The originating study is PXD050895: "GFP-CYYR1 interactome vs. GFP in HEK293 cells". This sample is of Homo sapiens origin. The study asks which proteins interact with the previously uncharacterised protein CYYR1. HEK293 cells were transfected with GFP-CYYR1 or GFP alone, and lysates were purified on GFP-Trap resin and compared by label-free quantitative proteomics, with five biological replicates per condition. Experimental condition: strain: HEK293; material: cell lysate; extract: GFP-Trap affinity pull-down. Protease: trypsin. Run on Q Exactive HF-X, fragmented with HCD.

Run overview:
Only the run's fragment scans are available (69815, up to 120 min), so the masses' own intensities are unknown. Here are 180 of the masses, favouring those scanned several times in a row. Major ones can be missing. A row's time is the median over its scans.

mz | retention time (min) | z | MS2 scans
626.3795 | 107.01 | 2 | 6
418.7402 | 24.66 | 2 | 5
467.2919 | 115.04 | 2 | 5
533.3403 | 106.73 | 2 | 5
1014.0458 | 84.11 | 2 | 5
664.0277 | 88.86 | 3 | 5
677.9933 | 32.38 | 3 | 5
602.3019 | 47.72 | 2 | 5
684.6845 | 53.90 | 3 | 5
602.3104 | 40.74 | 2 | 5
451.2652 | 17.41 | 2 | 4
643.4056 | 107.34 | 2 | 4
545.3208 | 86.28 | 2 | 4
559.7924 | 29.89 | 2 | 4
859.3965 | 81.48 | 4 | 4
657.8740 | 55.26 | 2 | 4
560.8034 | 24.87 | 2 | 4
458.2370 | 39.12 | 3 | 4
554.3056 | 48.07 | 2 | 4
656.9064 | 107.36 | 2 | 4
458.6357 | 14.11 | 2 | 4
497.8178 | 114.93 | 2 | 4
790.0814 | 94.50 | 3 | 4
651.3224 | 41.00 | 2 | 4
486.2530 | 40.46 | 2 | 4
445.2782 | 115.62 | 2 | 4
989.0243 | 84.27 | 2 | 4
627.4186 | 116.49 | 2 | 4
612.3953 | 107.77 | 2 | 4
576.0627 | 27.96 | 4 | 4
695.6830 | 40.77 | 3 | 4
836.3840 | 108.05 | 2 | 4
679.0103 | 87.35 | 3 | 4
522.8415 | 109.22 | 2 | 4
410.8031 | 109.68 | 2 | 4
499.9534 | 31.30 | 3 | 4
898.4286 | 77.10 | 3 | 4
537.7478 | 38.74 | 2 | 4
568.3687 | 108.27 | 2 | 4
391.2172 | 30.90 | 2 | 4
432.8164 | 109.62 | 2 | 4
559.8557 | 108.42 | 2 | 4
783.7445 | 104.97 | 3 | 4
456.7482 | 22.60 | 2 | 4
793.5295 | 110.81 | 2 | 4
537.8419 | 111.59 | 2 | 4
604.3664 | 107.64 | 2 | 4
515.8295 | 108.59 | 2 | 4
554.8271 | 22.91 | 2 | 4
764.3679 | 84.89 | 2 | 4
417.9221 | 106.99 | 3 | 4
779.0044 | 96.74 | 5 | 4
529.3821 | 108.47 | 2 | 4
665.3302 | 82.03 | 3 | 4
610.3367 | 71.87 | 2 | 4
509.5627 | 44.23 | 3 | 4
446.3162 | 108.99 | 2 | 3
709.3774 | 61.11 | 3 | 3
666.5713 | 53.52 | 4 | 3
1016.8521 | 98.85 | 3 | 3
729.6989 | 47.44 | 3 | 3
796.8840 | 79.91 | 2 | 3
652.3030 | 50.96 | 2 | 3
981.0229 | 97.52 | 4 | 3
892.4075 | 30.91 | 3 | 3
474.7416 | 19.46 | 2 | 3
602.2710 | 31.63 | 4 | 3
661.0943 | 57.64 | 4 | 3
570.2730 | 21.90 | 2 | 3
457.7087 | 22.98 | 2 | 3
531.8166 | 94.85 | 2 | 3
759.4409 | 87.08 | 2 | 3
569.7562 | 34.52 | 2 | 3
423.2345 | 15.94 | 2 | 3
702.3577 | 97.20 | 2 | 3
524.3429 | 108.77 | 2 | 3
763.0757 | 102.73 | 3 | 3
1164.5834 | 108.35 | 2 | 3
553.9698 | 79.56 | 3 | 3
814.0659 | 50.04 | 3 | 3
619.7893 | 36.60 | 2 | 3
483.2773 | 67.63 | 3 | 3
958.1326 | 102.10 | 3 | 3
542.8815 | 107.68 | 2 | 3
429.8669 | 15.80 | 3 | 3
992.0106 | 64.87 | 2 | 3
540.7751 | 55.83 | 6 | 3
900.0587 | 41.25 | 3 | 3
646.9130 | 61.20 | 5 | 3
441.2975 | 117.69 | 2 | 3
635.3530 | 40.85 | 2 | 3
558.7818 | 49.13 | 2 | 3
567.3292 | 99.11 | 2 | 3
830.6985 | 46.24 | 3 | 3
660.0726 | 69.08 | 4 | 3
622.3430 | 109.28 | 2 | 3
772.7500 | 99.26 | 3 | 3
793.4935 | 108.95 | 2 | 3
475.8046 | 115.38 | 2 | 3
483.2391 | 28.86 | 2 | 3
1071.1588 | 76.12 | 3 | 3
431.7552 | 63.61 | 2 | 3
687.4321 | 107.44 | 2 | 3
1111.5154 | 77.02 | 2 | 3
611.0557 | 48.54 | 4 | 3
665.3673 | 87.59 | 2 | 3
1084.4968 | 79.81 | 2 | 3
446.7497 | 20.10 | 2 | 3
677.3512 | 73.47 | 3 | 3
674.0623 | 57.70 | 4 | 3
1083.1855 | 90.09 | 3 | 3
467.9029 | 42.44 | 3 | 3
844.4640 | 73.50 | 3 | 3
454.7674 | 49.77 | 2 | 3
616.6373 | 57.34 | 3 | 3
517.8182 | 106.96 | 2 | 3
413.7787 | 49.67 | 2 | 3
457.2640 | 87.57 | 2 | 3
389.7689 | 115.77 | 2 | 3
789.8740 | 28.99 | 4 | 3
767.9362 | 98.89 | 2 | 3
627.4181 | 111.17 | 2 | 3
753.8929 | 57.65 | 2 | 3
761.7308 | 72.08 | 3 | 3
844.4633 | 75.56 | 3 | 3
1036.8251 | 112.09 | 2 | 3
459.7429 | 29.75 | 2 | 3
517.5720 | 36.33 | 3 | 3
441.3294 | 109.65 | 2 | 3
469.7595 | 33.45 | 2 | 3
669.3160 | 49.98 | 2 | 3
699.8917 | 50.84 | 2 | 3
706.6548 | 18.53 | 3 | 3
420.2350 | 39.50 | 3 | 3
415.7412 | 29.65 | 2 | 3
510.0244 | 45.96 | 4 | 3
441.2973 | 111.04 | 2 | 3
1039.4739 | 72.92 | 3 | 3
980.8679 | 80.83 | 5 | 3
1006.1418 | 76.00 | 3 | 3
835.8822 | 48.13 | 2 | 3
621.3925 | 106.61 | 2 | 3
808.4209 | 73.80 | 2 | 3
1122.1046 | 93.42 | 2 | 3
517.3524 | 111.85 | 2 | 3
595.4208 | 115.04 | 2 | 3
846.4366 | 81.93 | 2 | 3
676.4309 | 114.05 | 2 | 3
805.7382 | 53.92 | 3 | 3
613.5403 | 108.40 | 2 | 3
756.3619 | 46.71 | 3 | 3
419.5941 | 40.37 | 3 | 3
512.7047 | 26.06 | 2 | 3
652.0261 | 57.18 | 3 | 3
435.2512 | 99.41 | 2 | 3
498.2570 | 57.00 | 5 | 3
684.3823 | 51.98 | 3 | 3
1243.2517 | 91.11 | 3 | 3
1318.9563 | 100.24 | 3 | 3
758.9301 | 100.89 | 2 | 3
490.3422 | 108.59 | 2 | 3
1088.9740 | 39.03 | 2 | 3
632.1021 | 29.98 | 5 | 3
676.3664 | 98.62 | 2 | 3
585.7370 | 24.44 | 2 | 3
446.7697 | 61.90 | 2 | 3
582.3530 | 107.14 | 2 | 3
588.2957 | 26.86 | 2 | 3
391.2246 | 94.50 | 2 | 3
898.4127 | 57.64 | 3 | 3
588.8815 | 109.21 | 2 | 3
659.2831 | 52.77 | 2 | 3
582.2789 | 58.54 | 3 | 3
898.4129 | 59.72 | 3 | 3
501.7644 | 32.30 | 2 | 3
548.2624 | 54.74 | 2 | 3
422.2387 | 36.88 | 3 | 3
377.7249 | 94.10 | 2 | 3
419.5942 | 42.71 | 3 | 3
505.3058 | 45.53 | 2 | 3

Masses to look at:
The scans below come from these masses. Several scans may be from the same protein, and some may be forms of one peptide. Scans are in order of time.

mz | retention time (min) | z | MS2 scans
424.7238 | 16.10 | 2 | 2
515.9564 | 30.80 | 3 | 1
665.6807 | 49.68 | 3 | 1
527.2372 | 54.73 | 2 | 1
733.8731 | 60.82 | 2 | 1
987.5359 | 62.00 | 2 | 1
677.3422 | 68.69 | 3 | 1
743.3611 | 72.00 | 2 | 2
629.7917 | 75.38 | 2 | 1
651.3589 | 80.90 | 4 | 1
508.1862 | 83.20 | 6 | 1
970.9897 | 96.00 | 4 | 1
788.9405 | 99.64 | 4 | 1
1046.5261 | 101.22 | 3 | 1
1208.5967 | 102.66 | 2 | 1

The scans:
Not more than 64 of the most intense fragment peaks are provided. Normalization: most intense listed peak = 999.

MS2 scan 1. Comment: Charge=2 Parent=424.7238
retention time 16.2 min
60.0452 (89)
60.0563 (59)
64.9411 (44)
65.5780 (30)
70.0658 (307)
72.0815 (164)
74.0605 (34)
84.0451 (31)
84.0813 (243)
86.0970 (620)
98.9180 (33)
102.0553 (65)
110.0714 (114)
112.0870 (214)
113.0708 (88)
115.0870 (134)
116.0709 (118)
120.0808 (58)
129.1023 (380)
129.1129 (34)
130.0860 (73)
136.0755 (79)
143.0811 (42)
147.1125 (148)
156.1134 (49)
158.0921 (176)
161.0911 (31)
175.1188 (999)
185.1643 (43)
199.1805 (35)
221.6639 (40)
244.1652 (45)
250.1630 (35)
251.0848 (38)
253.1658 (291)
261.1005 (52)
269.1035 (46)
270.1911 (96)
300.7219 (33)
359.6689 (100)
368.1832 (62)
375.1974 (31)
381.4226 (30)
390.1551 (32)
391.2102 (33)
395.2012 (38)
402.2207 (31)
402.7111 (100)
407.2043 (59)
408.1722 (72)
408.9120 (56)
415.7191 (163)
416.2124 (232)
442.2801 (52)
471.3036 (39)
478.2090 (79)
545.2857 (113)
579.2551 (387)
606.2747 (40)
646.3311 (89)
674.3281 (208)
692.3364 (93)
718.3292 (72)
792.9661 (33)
First choice: LRTACER
Assignment confidence: 0.99
Source protein: Heat shock 70 kDa protein 1A (HSPA1A, P0DMV8) (or a close relative)
Assignments: 74.0605 -> T immonium; 84.0451 -> E-18 immonium; 86.0970 -> L/I immonium; 102.0553 -> E immonium; 112.0870 -> R-17 immonium; 129.1129 -> R immonium; 158.0921 -> y1-17; 175.1188 -> y1; 253.1658 -> b2-17; 270.1911 -> b2; 359.6689 -> y6-17(2+); 368.1832 -> y6(2+); 415.7191 -> p-18(2+); 416.2124 -> p-17(2+); 442.2801 -> b4; 478.2090 -> y4; 545.2857 -> b5; 579.2551 -> y5; 646.3311 -> a6; 674.3281 -> b6; 718.3292 -> y6-17

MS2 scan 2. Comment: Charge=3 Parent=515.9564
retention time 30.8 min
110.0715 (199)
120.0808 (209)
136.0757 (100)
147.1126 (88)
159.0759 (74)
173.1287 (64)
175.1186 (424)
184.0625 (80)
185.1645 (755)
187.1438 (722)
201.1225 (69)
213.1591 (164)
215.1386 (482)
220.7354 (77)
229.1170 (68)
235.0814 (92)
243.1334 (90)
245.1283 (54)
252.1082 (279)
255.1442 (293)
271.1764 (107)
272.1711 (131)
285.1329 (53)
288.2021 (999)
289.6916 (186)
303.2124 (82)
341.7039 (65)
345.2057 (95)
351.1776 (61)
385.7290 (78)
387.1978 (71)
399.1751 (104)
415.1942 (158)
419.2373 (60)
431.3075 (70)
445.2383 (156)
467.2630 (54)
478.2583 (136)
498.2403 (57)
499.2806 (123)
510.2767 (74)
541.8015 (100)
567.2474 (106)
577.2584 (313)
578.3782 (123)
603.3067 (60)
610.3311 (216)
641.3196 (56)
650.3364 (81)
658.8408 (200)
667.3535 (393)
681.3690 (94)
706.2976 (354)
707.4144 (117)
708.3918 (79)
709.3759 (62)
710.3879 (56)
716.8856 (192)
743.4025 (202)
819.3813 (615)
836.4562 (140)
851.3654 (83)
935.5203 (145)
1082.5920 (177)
First choice: LVNHFVEEFKRK
Assignment confidence: 0.99
Source protein: Heat shock 70 kDa protein 1A (HSPA1A, P0DMV8)
Assignments: 110.0715 -> H immonium; 120.0808 -> F immonium; 147.1126 -> y1; 185.1645 -> a2; 213.1591 -> b2; 289.6916 -> y4(2+); 303.2124 -> y2; 345.2057 -> y5-18(2+); 351.1776 -> internal VNH; 399.1751 -> internal NHF; 431.3075 -> y3; 445.2383 -> y10(3+); 478.2583 -> y11(3+); 498.2403 -> internal VNHF; 510.2767 -> p-17(3+); 541.8015 -> y8(2+); 578.3782 -> y4; 610.3311 -> y9(2+); 658.8408 -> y10-17(2+); 667.3535 -> y10(2+); 707.4144 -> y5; 710.3879 -> b6; 716.8856 -> y11(2+); 836.4562 -> y6; 935.5203 -> y7; 1082.5920 -> y8

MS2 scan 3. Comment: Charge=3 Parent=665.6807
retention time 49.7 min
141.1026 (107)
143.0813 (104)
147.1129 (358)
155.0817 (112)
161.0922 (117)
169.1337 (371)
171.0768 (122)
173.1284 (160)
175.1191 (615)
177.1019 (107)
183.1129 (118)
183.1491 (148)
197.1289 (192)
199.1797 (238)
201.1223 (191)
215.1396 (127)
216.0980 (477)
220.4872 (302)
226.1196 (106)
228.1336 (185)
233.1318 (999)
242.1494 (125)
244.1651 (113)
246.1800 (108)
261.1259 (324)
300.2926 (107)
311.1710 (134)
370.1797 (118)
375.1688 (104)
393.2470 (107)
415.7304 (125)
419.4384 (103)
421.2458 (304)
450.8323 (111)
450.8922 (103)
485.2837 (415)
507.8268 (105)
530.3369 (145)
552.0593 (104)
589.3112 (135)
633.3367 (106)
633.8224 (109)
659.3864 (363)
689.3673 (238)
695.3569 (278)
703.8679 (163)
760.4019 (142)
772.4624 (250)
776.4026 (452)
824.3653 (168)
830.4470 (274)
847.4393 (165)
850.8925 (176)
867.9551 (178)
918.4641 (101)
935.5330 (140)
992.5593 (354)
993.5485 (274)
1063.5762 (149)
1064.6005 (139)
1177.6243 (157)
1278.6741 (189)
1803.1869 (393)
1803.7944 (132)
First choice: M(+15.99)LNTLQTNAGYLEQVKR
Assignment confidence: 0.99
Source protein: Folylpolyglutamate synthase, mitochondrial (FPGS, Q05932)
Assignments: 175.1191 -> y1; 197.1289 -> b2-64; 233.1318 -> a2; 261.1259 -> b2; 311.1710 -> b3-64; 375.1688 -> b3; 530.3369 -> y4; 659.3864 -> y5; 695.3569 -> y12-17(2+); 703.8679 -> y12(2+); 760.4019 -> y13(2+); 772.4624 -> y6; 867.9551 -> y15(2+); 935.5330 -> y7; 992.5593 -> y8; 1063.5762 -> y9; 1177.6243 -> y10; 1278.6741 -> y11

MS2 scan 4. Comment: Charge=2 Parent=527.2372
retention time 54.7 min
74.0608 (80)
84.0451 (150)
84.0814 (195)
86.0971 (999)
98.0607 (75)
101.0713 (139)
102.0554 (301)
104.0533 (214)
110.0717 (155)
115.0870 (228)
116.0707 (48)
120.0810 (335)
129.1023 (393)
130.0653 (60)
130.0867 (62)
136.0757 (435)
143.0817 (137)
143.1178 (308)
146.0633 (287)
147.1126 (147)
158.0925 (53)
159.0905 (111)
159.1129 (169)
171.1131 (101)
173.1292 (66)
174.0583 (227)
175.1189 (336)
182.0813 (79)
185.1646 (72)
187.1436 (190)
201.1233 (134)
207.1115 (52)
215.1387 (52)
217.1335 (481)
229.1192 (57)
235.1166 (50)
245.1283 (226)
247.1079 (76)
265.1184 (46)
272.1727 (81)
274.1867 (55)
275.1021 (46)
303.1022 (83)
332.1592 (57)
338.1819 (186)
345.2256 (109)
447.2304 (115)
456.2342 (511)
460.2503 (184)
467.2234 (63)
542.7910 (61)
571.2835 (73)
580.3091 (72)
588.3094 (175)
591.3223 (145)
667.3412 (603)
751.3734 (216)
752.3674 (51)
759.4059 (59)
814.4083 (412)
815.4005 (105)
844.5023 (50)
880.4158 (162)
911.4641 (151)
First choice: (+42.01)-MEYQDAVR
Assignment confidence: 0.99
Source protein: Folylpolyglutamate synthase, mitochondrial (FPGS, Q05932)
Assignments: 84.0451 -> E-18 immonium; 101.0713 -> Q immonium; 102.0554 -> E immonium; 104.0533 -> M immonium; 136.0757 -> Y immonium; 146.0633 -> a1; 158.0925 -> y1-17; 174.0583 -> b1; 175.1189 -> y1; 274.1867 -> y2; 303.1022 -> b2; 345.2256 -> y3; 460.2503 -> y4; 571.2835 -> y5-17; 588.3094 -> y5; 751.3734 -> y6; 880.4158 -> y7
Another precursor seems to contribute: AAPFSLEYR (2+), giving 143.0817 -> b2; 338.1819 -> y2; 467.2234 -> y3; 580.3091 -> y4; 667.3412 -> y5; 814.4083 -> y6; 911.4641 -> y7

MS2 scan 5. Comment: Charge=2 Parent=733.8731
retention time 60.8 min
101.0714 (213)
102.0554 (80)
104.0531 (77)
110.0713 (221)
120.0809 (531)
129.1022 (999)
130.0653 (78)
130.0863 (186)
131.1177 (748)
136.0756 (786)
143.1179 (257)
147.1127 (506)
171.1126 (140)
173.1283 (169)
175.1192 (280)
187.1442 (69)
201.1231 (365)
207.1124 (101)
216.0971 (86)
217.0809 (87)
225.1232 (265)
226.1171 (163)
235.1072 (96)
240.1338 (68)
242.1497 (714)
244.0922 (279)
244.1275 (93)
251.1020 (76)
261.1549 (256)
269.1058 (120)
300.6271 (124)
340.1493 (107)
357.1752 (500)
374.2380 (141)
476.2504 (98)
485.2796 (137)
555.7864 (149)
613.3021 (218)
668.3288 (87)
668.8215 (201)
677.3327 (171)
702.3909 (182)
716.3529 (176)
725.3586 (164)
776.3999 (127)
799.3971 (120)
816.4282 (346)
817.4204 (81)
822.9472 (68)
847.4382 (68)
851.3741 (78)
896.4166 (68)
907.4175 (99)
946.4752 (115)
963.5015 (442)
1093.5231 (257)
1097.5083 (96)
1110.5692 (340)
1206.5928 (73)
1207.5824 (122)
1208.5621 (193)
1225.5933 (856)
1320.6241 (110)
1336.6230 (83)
First choice: LQDFFNGRDLNK
Assignment confidence: 0.99
Source protein: Heat shock 70 kDa protein 1A (HSPA1A, P0DMV8)
Assignments: 101.0714 -> Q immonium; 120.0809 -> F immonium; 129.1022 -> y1-18; 130.0863 -> y1-17; 147.1127 -> y1; 216.0971 -> internal QD-28; 225.1232 -> b2-17; 242.1497 -> b2; 244.0922 -> internal QD; 244.1275 -> y2-17; 261.1549 -> y2; 340.1493 -> b3-17; 357.1752 -> b3; 374.2380 -> y3; 555.7864 -> y9(2+); 613.3021 -> y10(2+); 668.3288 -> y11-18(2+); 668.8215 -> y11-17(2+); 677.3327 -> y11(2+); 702.3909 -> y6; 725.3586 -> p-17(2+); 799.3971 -> y7-17; 816.4282 -> y7; 946.4752 -> y8-17; 963.5015 -> y8; 1093.5231 -> b9; 1110.5692 -> y9; 1206.5928 -> b10; 1207.5824 -> y10-18; 1208.5621 -> y10-17; 1225.5933 -> y10; 1320.6241 -> b11; 1336.6230 -> y11-17

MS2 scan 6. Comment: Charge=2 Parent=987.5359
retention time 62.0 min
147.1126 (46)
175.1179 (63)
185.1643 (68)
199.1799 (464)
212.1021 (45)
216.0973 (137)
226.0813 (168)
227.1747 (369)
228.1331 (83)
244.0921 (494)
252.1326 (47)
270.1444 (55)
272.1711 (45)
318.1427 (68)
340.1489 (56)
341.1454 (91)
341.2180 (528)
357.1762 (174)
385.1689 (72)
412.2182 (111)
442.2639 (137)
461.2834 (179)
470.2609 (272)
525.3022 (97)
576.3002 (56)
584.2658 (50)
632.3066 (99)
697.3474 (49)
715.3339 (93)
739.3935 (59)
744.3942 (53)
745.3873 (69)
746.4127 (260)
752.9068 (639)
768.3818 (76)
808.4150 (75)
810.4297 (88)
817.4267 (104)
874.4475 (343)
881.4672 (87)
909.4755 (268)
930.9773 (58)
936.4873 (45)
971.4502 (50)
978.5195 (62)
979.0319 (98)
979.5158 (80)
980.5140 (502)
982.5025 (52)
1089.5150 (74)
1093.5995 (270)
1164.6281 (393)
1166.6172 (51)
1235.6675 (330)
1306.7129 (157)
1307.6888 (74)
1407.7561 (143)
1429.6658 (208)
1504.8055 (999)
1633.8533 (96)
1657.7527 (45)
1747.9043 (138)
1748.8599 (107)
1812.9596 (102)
First choice: IINEPTAAAIAYGLDRTGK
Assignment confidence: 0.99
Source protein: Heat shock 70 kDa protein 1A (HSPA1A, P0DMV8)
Assignments: 147.1126 -> y1; 199.1799 -> a2; 216.0973 -> internal NE-28; 226.0813 -> internal NE-18; 227.1747 -> b2; 228.1331 -> internal IN; 244.0921 -> internal NE; 252.1326 -> internal PTA-18; 270.1444 -> internal PTA; 341.1454 -> internal NEP; 341.2180 -> b3; 357.1762 -> internal INE; 412.2182 -> internal PTAAA; 442.2639 -> a4; 461.2834 -> y4; 470.2609 -> b4; 525.3022 -> internal PTAAAI; 576.3002 -> y5; 739.3935 -> b7; 744.3942 -> y15-17(2+); 746.4127 -> y7; 752.9068 -> y15(2+); 808.4150 -> y16-18(2+); 810.4297 -> b8; 817.4267 -> y16(2+); 874.4475 -> y17(2+); 881.4672 -> b9; 909.4755 -> y8; 930.9773 -> y18(2+); 978.5195 -> p-18(2+); 979.0319 -> p-17(2+); 980.5140 -> y9; 1093.5995 -> y10; 1164.6281 -> y11; 1235.6675 -> y12; 1306.7129 -> y13; 1407.7561 -> y14; 1504.8055 -> y15; 1633.8533 -> y16; 1747.9043 -> y17

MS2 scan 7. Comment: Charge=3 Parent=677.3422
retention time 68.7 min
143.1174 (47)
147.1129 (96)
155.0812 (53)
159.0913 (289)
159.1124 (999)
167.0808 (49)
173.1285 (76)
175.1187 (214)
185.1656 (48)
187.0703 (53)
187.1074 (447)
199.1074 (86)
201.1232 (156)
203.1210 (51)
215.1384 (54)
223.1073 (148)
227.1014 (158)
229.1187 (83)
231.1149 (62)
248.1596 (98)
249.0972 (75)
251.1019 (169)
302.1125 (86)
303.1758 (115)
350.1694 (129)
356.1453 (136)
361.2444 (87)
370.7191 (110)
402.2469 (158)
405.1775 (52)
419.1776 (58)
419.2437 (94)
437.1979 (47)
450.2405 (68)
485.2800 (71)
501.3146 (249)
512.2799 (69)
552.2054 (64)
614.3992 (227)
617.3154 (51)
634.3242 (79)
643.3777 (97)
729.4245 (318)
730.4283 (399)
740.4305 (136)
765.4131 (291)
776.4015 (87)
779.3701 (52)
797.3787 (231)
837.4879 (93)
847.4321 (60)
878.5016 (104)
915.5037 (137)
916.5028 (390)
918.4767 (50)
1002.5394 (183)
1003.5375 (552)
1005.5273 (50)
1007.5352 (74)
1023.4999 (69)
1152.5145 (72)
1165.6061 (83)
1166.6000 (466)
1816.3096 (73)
First choice: GETKAFYPEEISSMVLTK
Assignment confidence: 0.90
Source protein: Heat shock 70 kDa protein 1A (HSPA1A, P0DMV8)
Assignments: 147.1129 -> y1; 187.0703 -> b2; 248.1596 -> y2; 361.2444 -> y3; 617.3154 -> y11(2+); 634.3242 -> b6; 765.4131 -> y7; 779.3701 -> b7-18; 797.3787 -> b7; 878.5016 -> y8; 1007.5352 -> y9; 1152.5145 -> b10
Another precursor seems to contribute: SVYSWDIVVQR (2+), giving 175.1187 -> y1; 187.1074 -> b2; 303.1758 -> y2; 350.1694 -> b3; 402.2469 -> y3; 437.1979 -> b4; 501.3146 -> y4; 614.3992 -> y5; 729.4245 -> y6; 915.5037 -> y7

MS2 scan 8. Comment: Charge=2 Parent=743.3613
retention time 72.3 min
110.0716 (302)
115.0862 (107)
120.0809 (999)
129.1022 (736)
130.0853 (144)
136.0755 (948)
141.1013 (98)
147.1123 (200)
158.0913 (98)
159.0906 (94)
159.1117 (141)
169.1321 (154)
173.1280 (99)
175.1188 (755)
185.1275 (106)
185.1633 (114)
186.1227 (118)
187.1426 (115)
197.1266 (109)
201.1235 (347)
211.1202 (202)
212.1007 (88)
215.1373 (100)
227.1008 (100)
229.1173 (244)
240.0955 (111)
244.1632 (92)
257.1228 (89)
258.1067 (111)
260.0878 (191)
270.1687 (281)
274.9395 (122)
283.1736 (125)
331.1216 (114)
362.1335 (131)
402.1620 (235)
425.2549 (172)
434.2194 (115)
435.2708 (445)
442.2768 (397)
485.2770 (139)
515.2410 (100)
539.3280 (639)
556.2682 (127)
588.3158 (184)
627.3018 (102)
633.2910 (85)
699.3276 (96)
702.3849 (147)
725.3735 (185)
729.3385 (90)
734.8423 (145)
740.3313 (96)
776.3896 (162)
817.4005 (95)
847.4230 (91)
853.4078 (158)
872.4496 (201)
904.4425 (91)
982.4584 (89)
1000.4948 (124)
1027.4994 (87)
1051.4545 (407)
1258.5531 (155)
First choice: ARFEELCSDLFR
Assignment confidence: 0.99
Source protein: Heat shock 70 kDa protein 1A (HSPA1A, P0DMV8) (or a close relative)
Assignments: 120.0809 -> F immonium; 158.0913 -> y1-17; 175.1188 -> y1; 211.1202 -> b2-17; 435.2708 -> y3; 556.2682 -> y9(2+); 633.2910 -> b5; 699.3276 -> y11-17(2+); 729.3385 -> b6-17; 734.8423 -> p-17(2+); 740.3313 -> y6; 853.4078 -> y7; 982.4584 -> y8; 1051.4545 -> b9; 1258.5531 -> y10
Another precursor seems to contribute: SGDAAIVDM(+15.99)VPGKPM(+15.99)CVESFSDYPPLGR (4+), giving 260.0878 -> b3; 331.1216 -> b4; 402.1620 -> b5; 442.2768 -> y4; 515.2410 -> b6; 539.3280 -> y5; 702.3849 -> y6; 904.4425 -> y8

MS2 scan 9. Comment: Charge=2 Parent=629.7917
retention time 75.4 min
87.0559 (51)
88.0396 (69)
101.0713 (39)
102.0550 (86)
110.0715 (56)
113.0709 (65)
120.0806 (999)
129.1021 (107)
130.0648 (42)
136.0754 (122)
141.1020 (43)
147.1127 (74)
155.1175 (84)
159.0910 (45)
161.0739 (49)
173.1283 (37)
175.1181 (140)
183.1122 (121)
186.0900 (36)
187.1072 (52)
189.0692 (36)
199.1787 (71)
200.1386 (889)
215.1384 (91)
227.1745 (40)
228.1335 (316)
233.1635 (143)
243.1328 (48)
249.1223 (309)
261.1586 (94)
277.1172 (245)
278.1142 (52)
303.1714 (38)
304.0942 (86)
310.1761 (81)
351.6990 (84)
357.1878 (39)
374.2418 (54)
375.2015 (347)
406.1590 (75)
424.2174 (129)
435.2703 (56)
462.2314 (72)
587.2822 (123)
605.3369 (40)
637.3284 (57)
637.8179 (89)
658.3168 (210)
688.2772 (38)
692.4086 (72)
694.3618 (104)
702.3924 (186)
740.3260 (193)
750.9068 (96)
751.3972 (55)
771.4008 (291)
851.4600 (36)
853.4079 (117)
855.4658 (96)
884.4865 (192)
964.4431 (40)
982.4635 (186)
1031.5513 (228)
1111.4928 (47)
Compared with scan 8, the neutral mass is about 227.14 Da lighter. Recurring here: that scan's y1, y3 and y8. Shifted by that mass: scan 8's b5 to 406.1590 (b3 here).
First choice: FEELCSDLFR
Assignment confidence: 0.99
Source protein: Heat shock 70 kDa protein 1A (HSPA1A, P0DMV8) (or a close relative)
Assignments: 88.0396 -> D immonium; 102.0550 -> E immonium; 120.0806 -> F immonium; 175.1181 -> y1; 249.1223 -> a2; 277.1172 -> b2; 406.1590 -> b3; 435.2703 -> y3; 637.3284 -> y5; 964.4431 -> y8-18; 982.4635 -> y8; 1111.4928 -> y9
Another precursor seems to contribute: NLFILAYNYK (2+), giving 147.1127 -> y1; 228.1335 -> b2; 310.1761 -> y2; 375.2015 -> b3; 424.2174 -> y3; 587.2822 -> y4; 658.3168 -> y5; 771.4008 -> y6; 884.4865 -> y7; 1031.5513 -> y8

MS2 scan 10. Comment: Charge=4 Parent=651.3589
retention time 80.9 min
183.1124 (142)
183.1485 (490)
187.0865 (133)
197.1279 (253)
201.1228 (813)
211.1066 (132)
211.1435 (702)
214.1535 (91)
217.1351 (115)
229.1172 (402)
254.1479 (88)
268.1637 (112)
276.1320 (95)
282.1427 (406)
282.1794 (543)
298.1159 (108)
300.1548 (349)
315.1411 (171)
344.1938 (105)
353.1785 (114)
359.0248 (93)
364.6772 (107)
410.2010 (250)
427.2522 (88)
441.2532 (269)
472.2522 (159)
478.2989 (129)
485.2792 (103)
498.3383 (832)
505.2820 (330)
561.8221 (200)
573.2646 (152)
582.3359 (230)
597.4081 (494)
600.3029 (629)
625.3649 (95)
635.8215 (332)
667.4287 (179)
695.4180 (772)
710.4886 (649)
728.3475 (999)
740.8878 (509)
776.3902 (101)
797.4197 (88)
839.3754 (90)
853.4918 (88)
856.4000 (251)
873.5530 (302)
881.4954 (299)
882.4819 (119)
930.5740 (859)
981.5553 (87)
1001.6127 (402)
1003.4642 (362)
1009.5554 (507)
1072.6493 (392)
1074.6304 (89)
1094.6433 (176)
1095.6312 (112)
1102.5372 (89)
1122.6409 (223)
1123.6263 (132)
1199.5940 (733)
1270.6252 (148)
First choice: ASRPGLLWQLPLAPVFQPTSHMR
Assignment confidence: 0.99
Source protein: Folylpolyglutamate synthase, mitochondrial (FPGS, Q05932)
Assignments: 211.1066 -> y5(3+); 268.1637 -> internal PGL; 282.1794 -> internal PLA; 344.1938 -> internal PVF; 364.6772 -> y6(2+); 441.2532 -> b8(2+); 472.2522 -> internal PVFQ; 478.2989 -> internal PLAPV; 505.2820 -> b9(2+); 561.8221 -> b10(2+); 582.3359 -> b6; 600.3029 -> y10(2+); 625.3649 -> internal PLAPVF; 635.8215 -> y11(2+); 695.4180 -> b7; 728.3475 -> y6; 740.8878 -> y13(2+); 797.4197 -> y14(2+); 839.3754 -> y7-17; 856.4000 -> y7; 881.4954 -> b8; 981.5553 -> a9; 1003.4642 -> y8; 1009.5554 -> b9; 1094.6433 -> a10; 1102.5372 -> y9; 1122.6409 -> b10; 1199.5940 -> y10; 1270.6252 -> y11
Another precursor seems to contribute: EVAAGYLVPLLR (2+), giving 229.1172 -> b2; 300.1548 -> b3; 498.3383 -> y4; 597.4081 -> y5; 710.4886 -> y6; 873.5530 -> y7; 930.5740 -> y8; 1001.6127 -> y9; 1072.6493 -> y10

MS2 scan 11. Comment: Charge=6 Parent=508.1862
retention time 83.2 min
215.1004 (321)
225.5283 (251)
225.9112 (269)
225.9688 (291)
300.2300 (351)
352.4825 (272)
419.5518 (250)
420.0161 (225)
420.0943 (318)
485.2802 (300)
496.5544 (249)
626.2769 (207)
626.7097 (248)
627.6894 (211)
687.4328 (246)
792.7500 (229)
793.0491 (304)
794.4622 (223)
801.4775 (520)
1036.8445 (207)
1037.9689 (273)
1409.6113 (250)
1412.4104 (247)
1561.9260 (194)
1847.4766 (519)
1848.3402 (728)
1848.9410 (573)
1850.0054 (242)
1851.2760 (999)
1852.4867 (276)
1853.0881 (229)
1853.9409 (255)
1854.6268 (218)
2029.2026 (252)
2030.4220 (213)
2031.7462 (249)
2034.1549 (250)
First choice: no peptide assigned

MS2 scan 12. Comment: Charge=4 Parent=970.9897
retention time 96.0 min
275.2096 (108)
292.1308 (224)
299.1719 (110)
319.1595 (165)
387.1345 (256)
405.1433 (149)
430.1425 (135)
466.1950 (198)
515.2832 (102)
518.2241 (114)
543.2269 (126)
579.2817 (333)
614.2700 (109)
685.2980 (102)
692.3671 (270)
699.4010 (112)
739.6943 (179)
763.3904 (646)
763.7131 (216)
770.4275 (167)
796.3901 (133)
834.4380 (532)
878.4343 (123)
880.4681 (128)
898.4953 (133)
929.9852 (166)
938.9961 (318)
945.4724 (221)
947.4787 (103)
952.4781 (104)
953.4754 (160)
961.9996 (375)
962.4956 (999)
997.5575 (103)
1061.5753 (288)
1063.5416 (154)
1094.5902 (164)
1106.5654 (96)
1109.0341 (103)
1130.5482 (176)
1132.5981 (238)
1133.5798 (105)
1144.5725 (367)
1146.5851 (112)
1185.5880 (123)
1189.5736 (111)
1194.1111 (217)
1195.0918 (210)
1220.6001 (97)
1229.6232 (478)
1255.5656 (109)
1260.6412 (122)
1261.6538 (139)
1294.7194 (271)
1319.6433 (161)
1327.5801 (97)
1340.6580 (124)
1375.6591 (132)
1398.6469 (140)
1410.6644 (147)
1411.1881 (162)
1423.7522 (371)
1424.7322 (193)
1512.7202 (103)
First choice: LLQDFFNGRDLNKSINPDEAVAYGAAVQAAILM(+15.99)GDK
Assignment confidence: 0.90
Source protein: Heat shock 70 kDa protein 1A (HSPA1A, P0DMV8)
Assignments: 292.1308 -> internal AYG; 299.1719 -> internal AVQ; 319.1595 -> y3; 466.1950 -> y4; 515.2832 -> y5-64; 579.2817 -> y5; 692.3671 -> y6; 699.4010 -> y7-64; 739.6943 -> b19(3+); 763.3904 -> y7; 796.3901 -> b21(3+); 834.4380 -> y8; 878.4343 -> b7; 898.4953 -> y9-64; 929.9852 -> b16-17(2+); 945.4724 -> y9-17; 962.4956 -> y9; 1061.5753 -> y10; 1109.0341 -> b19(2+); 1132.5981 -> y11; 1144.5725 -> b20(2+); 1185.5880 -> b21-17(2+); 1189.5736 -> b10-17; 1194.1111 -> b21(2+); 1220.6001 -> b22-18(2+); 1229.6232 -> b22(2+); 1260.6412 -> y13; 1261.6538 -> y13 isotope; 1423.7522 -> y14

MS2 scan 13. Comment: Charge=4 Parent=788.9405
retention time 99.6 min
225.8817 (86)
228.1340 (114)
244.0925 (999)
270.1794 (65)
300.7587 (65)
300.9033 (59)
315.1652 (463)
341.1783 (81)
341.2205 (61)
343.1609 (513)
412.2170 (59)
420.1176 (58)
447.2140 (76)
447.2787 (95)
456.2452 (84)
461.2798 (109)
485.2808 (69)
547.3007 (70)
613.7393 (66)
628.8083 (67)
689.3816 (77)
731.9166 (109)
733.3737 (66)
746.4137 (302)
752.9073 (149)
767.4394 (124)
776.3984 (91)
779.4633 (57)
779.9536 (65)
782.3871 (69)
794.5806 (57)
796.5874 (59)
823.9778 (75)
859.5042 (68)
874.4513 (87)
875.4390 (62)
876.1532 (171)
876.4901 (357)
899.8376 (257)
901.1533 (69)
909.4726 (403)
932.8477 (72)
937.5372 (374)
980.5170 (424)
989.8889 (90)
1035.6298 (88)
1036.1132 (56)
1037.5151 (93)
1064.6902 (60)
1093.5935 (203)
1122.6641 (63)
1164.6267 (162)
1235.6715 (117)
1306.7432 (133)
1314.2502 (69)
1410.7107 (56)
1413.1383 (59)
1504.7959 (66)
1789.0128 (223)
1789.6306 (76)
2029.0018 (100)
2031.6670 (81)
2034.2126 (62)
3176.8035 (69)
Against scan 6, the neutral mass is about 1178.68 Da heavier. Shared peaks include scan 6's y8, y9, y10, y11, y12, y15, y15(2+) and y17(2+).
First choice: DAGVIAGLNVLRIINEPTAAAIAYGLDRTGK
Assignment confidence: 0.90
Source protein: Heat shock 70 kDa protein 1A (HSPA1A, P0DMV8)
Assignments: 228.1340 -> internal LN; 244.0925 -> b3; 270.1794 -> internal GVI; 315.1652 -> a4; 341.1783 -> internal PTAA; 343.1609 -> b4; 412.2170 -> internal PTAAA; 456.2452 -> b5; 461.2798 -> y4; 547.3007 -> y10(2+); 689.3816 -> y6; 746.4137 -> y7; 752.9073 -> y15(2+); 874.4513 -> y17(2+); 876.1532 -> y25(3+); 876.4901 -> y25(3+) isotope; 899.8376 -> y26(3+); 909.4726 -> y8; 937.5372 -> y27(3+); 980.5170 -> y9; 1093.5935 -> y10; 1164.6267 -> y11; 1235.6715 -> y12; 1504.7959 -> y15

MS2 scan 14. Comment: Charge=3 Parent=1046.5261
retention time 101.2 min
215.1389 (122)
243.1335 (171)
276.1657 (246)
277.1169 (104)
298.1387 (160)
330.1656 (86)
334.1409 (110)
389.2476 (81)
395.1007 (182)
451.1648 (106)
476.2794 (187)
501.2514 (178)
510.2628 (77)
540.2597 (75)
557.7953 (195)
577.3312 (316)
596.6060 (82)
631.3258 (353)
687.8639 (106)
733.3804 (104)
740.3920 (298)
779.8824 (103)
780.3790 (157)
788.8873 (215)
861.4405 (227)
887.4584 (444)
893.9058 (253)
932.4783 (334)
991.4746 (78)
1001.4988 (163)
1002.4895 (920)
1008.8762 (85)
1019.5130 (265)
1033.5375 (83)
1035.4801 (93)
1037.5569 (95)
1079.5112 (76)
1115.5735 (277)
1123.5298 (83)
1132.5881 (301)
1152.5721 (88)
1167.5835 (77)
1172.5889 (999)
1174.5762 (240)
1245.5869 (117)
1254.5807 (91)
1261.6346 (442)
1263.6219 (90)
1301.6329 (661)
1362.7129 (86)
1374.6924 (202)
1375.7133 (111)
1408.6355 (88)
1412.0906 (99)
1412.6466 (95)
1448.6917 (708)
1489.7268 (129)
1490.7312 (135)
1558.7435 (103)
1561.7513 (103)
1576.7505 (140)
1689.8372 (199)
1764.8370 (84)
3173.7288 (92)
First choice: RTLSSSTQASLEIDSLFEGIDFYTSITR
Assignment confidence: 0.99
Source protein: Heat shock 70 kDa protein 1A (HSPA1A, P0DMV8)
Assignments: 215.1389 -> internal TL; 243.1335 -> internal LE; 276.1657 -> y2; 277.1169 -> internal FE; 330.1656 -> internal SLE; 334.1409 -> internal FEG; 389.2476 -> y3; 476.2794 -> y4; 501.2514 -> b10-18(2+); 510.2628 -> b10(2+); 557.7953 -> b11-18(2+); 577.3312 -> y5; 631.3258 -> b12(2+); 687.8639 -> b13(2+); 733.3804 -> b7; 740.3920 -> y6; 779.8824 -> b15-18(2+); 780.3790 -> b15-17(2+); 788.8873 -> b15(2+); 861.4405 -> b8; 887.4584 -> y7; 932.4783 -> b9; 1001.4988 -> b10-18; 1002.4895 -> y8; 1019.5130 -> b10; 1115.5735 -> y9; 1132.5881 -> b11; 1172.5889 -> y10; 1261.6346 -> b12; 1301.6329 -> y11; 1448.6917 -> y12; 1489.7268 -> b14; 1490.7312 -> b14 isotope; 1558.7435 -> b15-18; 1576.7505 -> b15; 1689.8372 -> b16

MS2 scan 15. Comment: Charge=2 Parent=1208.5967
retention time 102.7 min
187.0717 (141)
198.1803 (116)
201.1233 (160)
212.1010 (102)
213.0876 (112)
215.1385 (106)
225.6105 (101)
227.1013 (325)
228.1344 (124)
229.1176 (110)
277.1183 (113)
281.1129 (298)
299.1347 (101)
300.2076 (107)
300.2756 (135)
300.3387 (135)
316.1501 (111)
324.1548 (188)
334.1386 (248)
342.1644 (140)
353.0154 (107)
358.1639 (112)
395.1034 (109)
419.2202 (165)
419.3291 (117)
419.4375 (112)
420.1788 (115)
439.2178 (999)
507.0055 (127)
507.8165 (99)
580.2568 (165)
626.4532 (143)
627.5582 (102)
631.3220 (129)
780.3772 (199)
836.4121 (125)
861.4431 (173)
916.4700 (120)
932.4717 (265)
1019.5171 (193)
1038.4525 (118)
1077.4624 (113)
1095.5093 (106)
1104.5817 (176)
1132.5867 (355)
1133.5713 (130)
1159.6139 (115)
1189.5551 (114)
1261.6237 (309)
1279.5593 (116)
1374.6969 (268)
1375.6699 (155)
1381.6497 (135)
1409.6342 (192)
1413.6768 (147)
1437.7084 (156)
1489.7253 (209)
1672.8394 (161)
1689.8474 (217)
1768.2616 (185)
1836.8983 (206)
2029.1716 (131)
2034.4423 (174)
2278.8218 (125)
Compared with scan 14, this peptide measures about 721.38 Da lighter. Shared peaks include that scan's b8, b9, b10, b11, b12, b12(2+), b14 and b16. Moved by the same mass: that scan's y8 to 281.1129 (y2 here), y11 to 580.2568 (y5 here).
First choice: RTLSSSTQASLEIDSLFEGIDF
Assignment confidence: 0.90
Source protein: Heat shock 70 kDa protein 1A (HSPA1A, P0DMV8)
Assignments: 281.1129 -> y2; 316.1501 -> internal IDS; 334.1386 -> internal FEG; 580.2568 -> y5; 631.3220 -> b12(2+); 780.3772 -> b15-17(2+); 836.4121 -> b16-18(2+); 861.4431 -> b8; 932.4717 -> b9; 1019.5171 -> b10; 1132.5867 -> b11; 1261.6237 -> b12; 1374.6969 -> b13; 1489.7253 -> b14; 1672.8394 -> b16-17; 1689.8474 -> b16; 1836.8983 -> b17

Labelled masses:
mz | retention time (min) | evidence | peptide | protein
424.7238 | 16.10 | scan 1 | LRTACER | HSPA1A (or a close relative)
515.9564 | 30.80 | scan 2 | LVNHFVEEFKRK | HSPA1A
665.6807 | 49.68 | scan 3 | M(+15.99)LNTLQTNAGYLEQVKR | FPGS
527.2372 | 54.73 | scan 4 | (+42.01)-MEYQDAVR | FPGS
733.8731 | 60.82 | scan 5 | LQDFFNGRDLNK | HSPA1A
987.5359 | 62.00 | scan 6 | IINEPTAAAIAYGLDRTGK | HSPA1A
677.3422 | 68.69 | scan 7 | GETKAFYPEEISSMVLTK | HSPA1A
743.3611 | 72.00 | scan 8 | ARFEELCSDLFR | HSPA1A (or a close relative)
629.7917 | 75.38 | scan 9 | FEELCSDLFR | HSPA1A (or a close relative)
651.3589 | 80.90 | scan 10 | ASRPGLLWQLPLAPVFQPTSHMR | FPGS
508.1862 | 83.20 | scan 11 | no label | -
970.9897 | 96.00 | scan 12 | LLQDFFNGRDLNKSINPDEAVAYGAAVQAAILM(+15.99)GDK | HSPA1A
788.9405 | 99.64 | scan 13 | DAGVIAGLNVLRIINEPTAAAIAYGLDRTGK | HSPA1A
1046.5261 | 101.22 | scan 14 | RTLSSSTQASLEIDSLFEGIDFYTSITR | HSPA1A
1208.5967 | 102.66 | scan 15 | RTLSSSTQASLEIDSLFEGIDF | HSPA1A

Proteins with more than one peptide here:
- Scans 1, 2, 5, 6, 7, 8, 9, 12, 13, 14 and 15: 11 peptides of Heat shock 70 kDa protein 1A (HSPA1A, P0DMV8). These scans cover residues 109-126, 160-190, 237-248, 263-269, 272-311 and 349-384 of its 641 residues. 3 of the peptides could also come from a close relative.
- Scans 3, 4 and 10: 3 peptides of Folylpolyglutamate synthase, mitochondrial (FPGS, Q05932). These scans cover residues 43-67 and 330-352 of its 587 residues.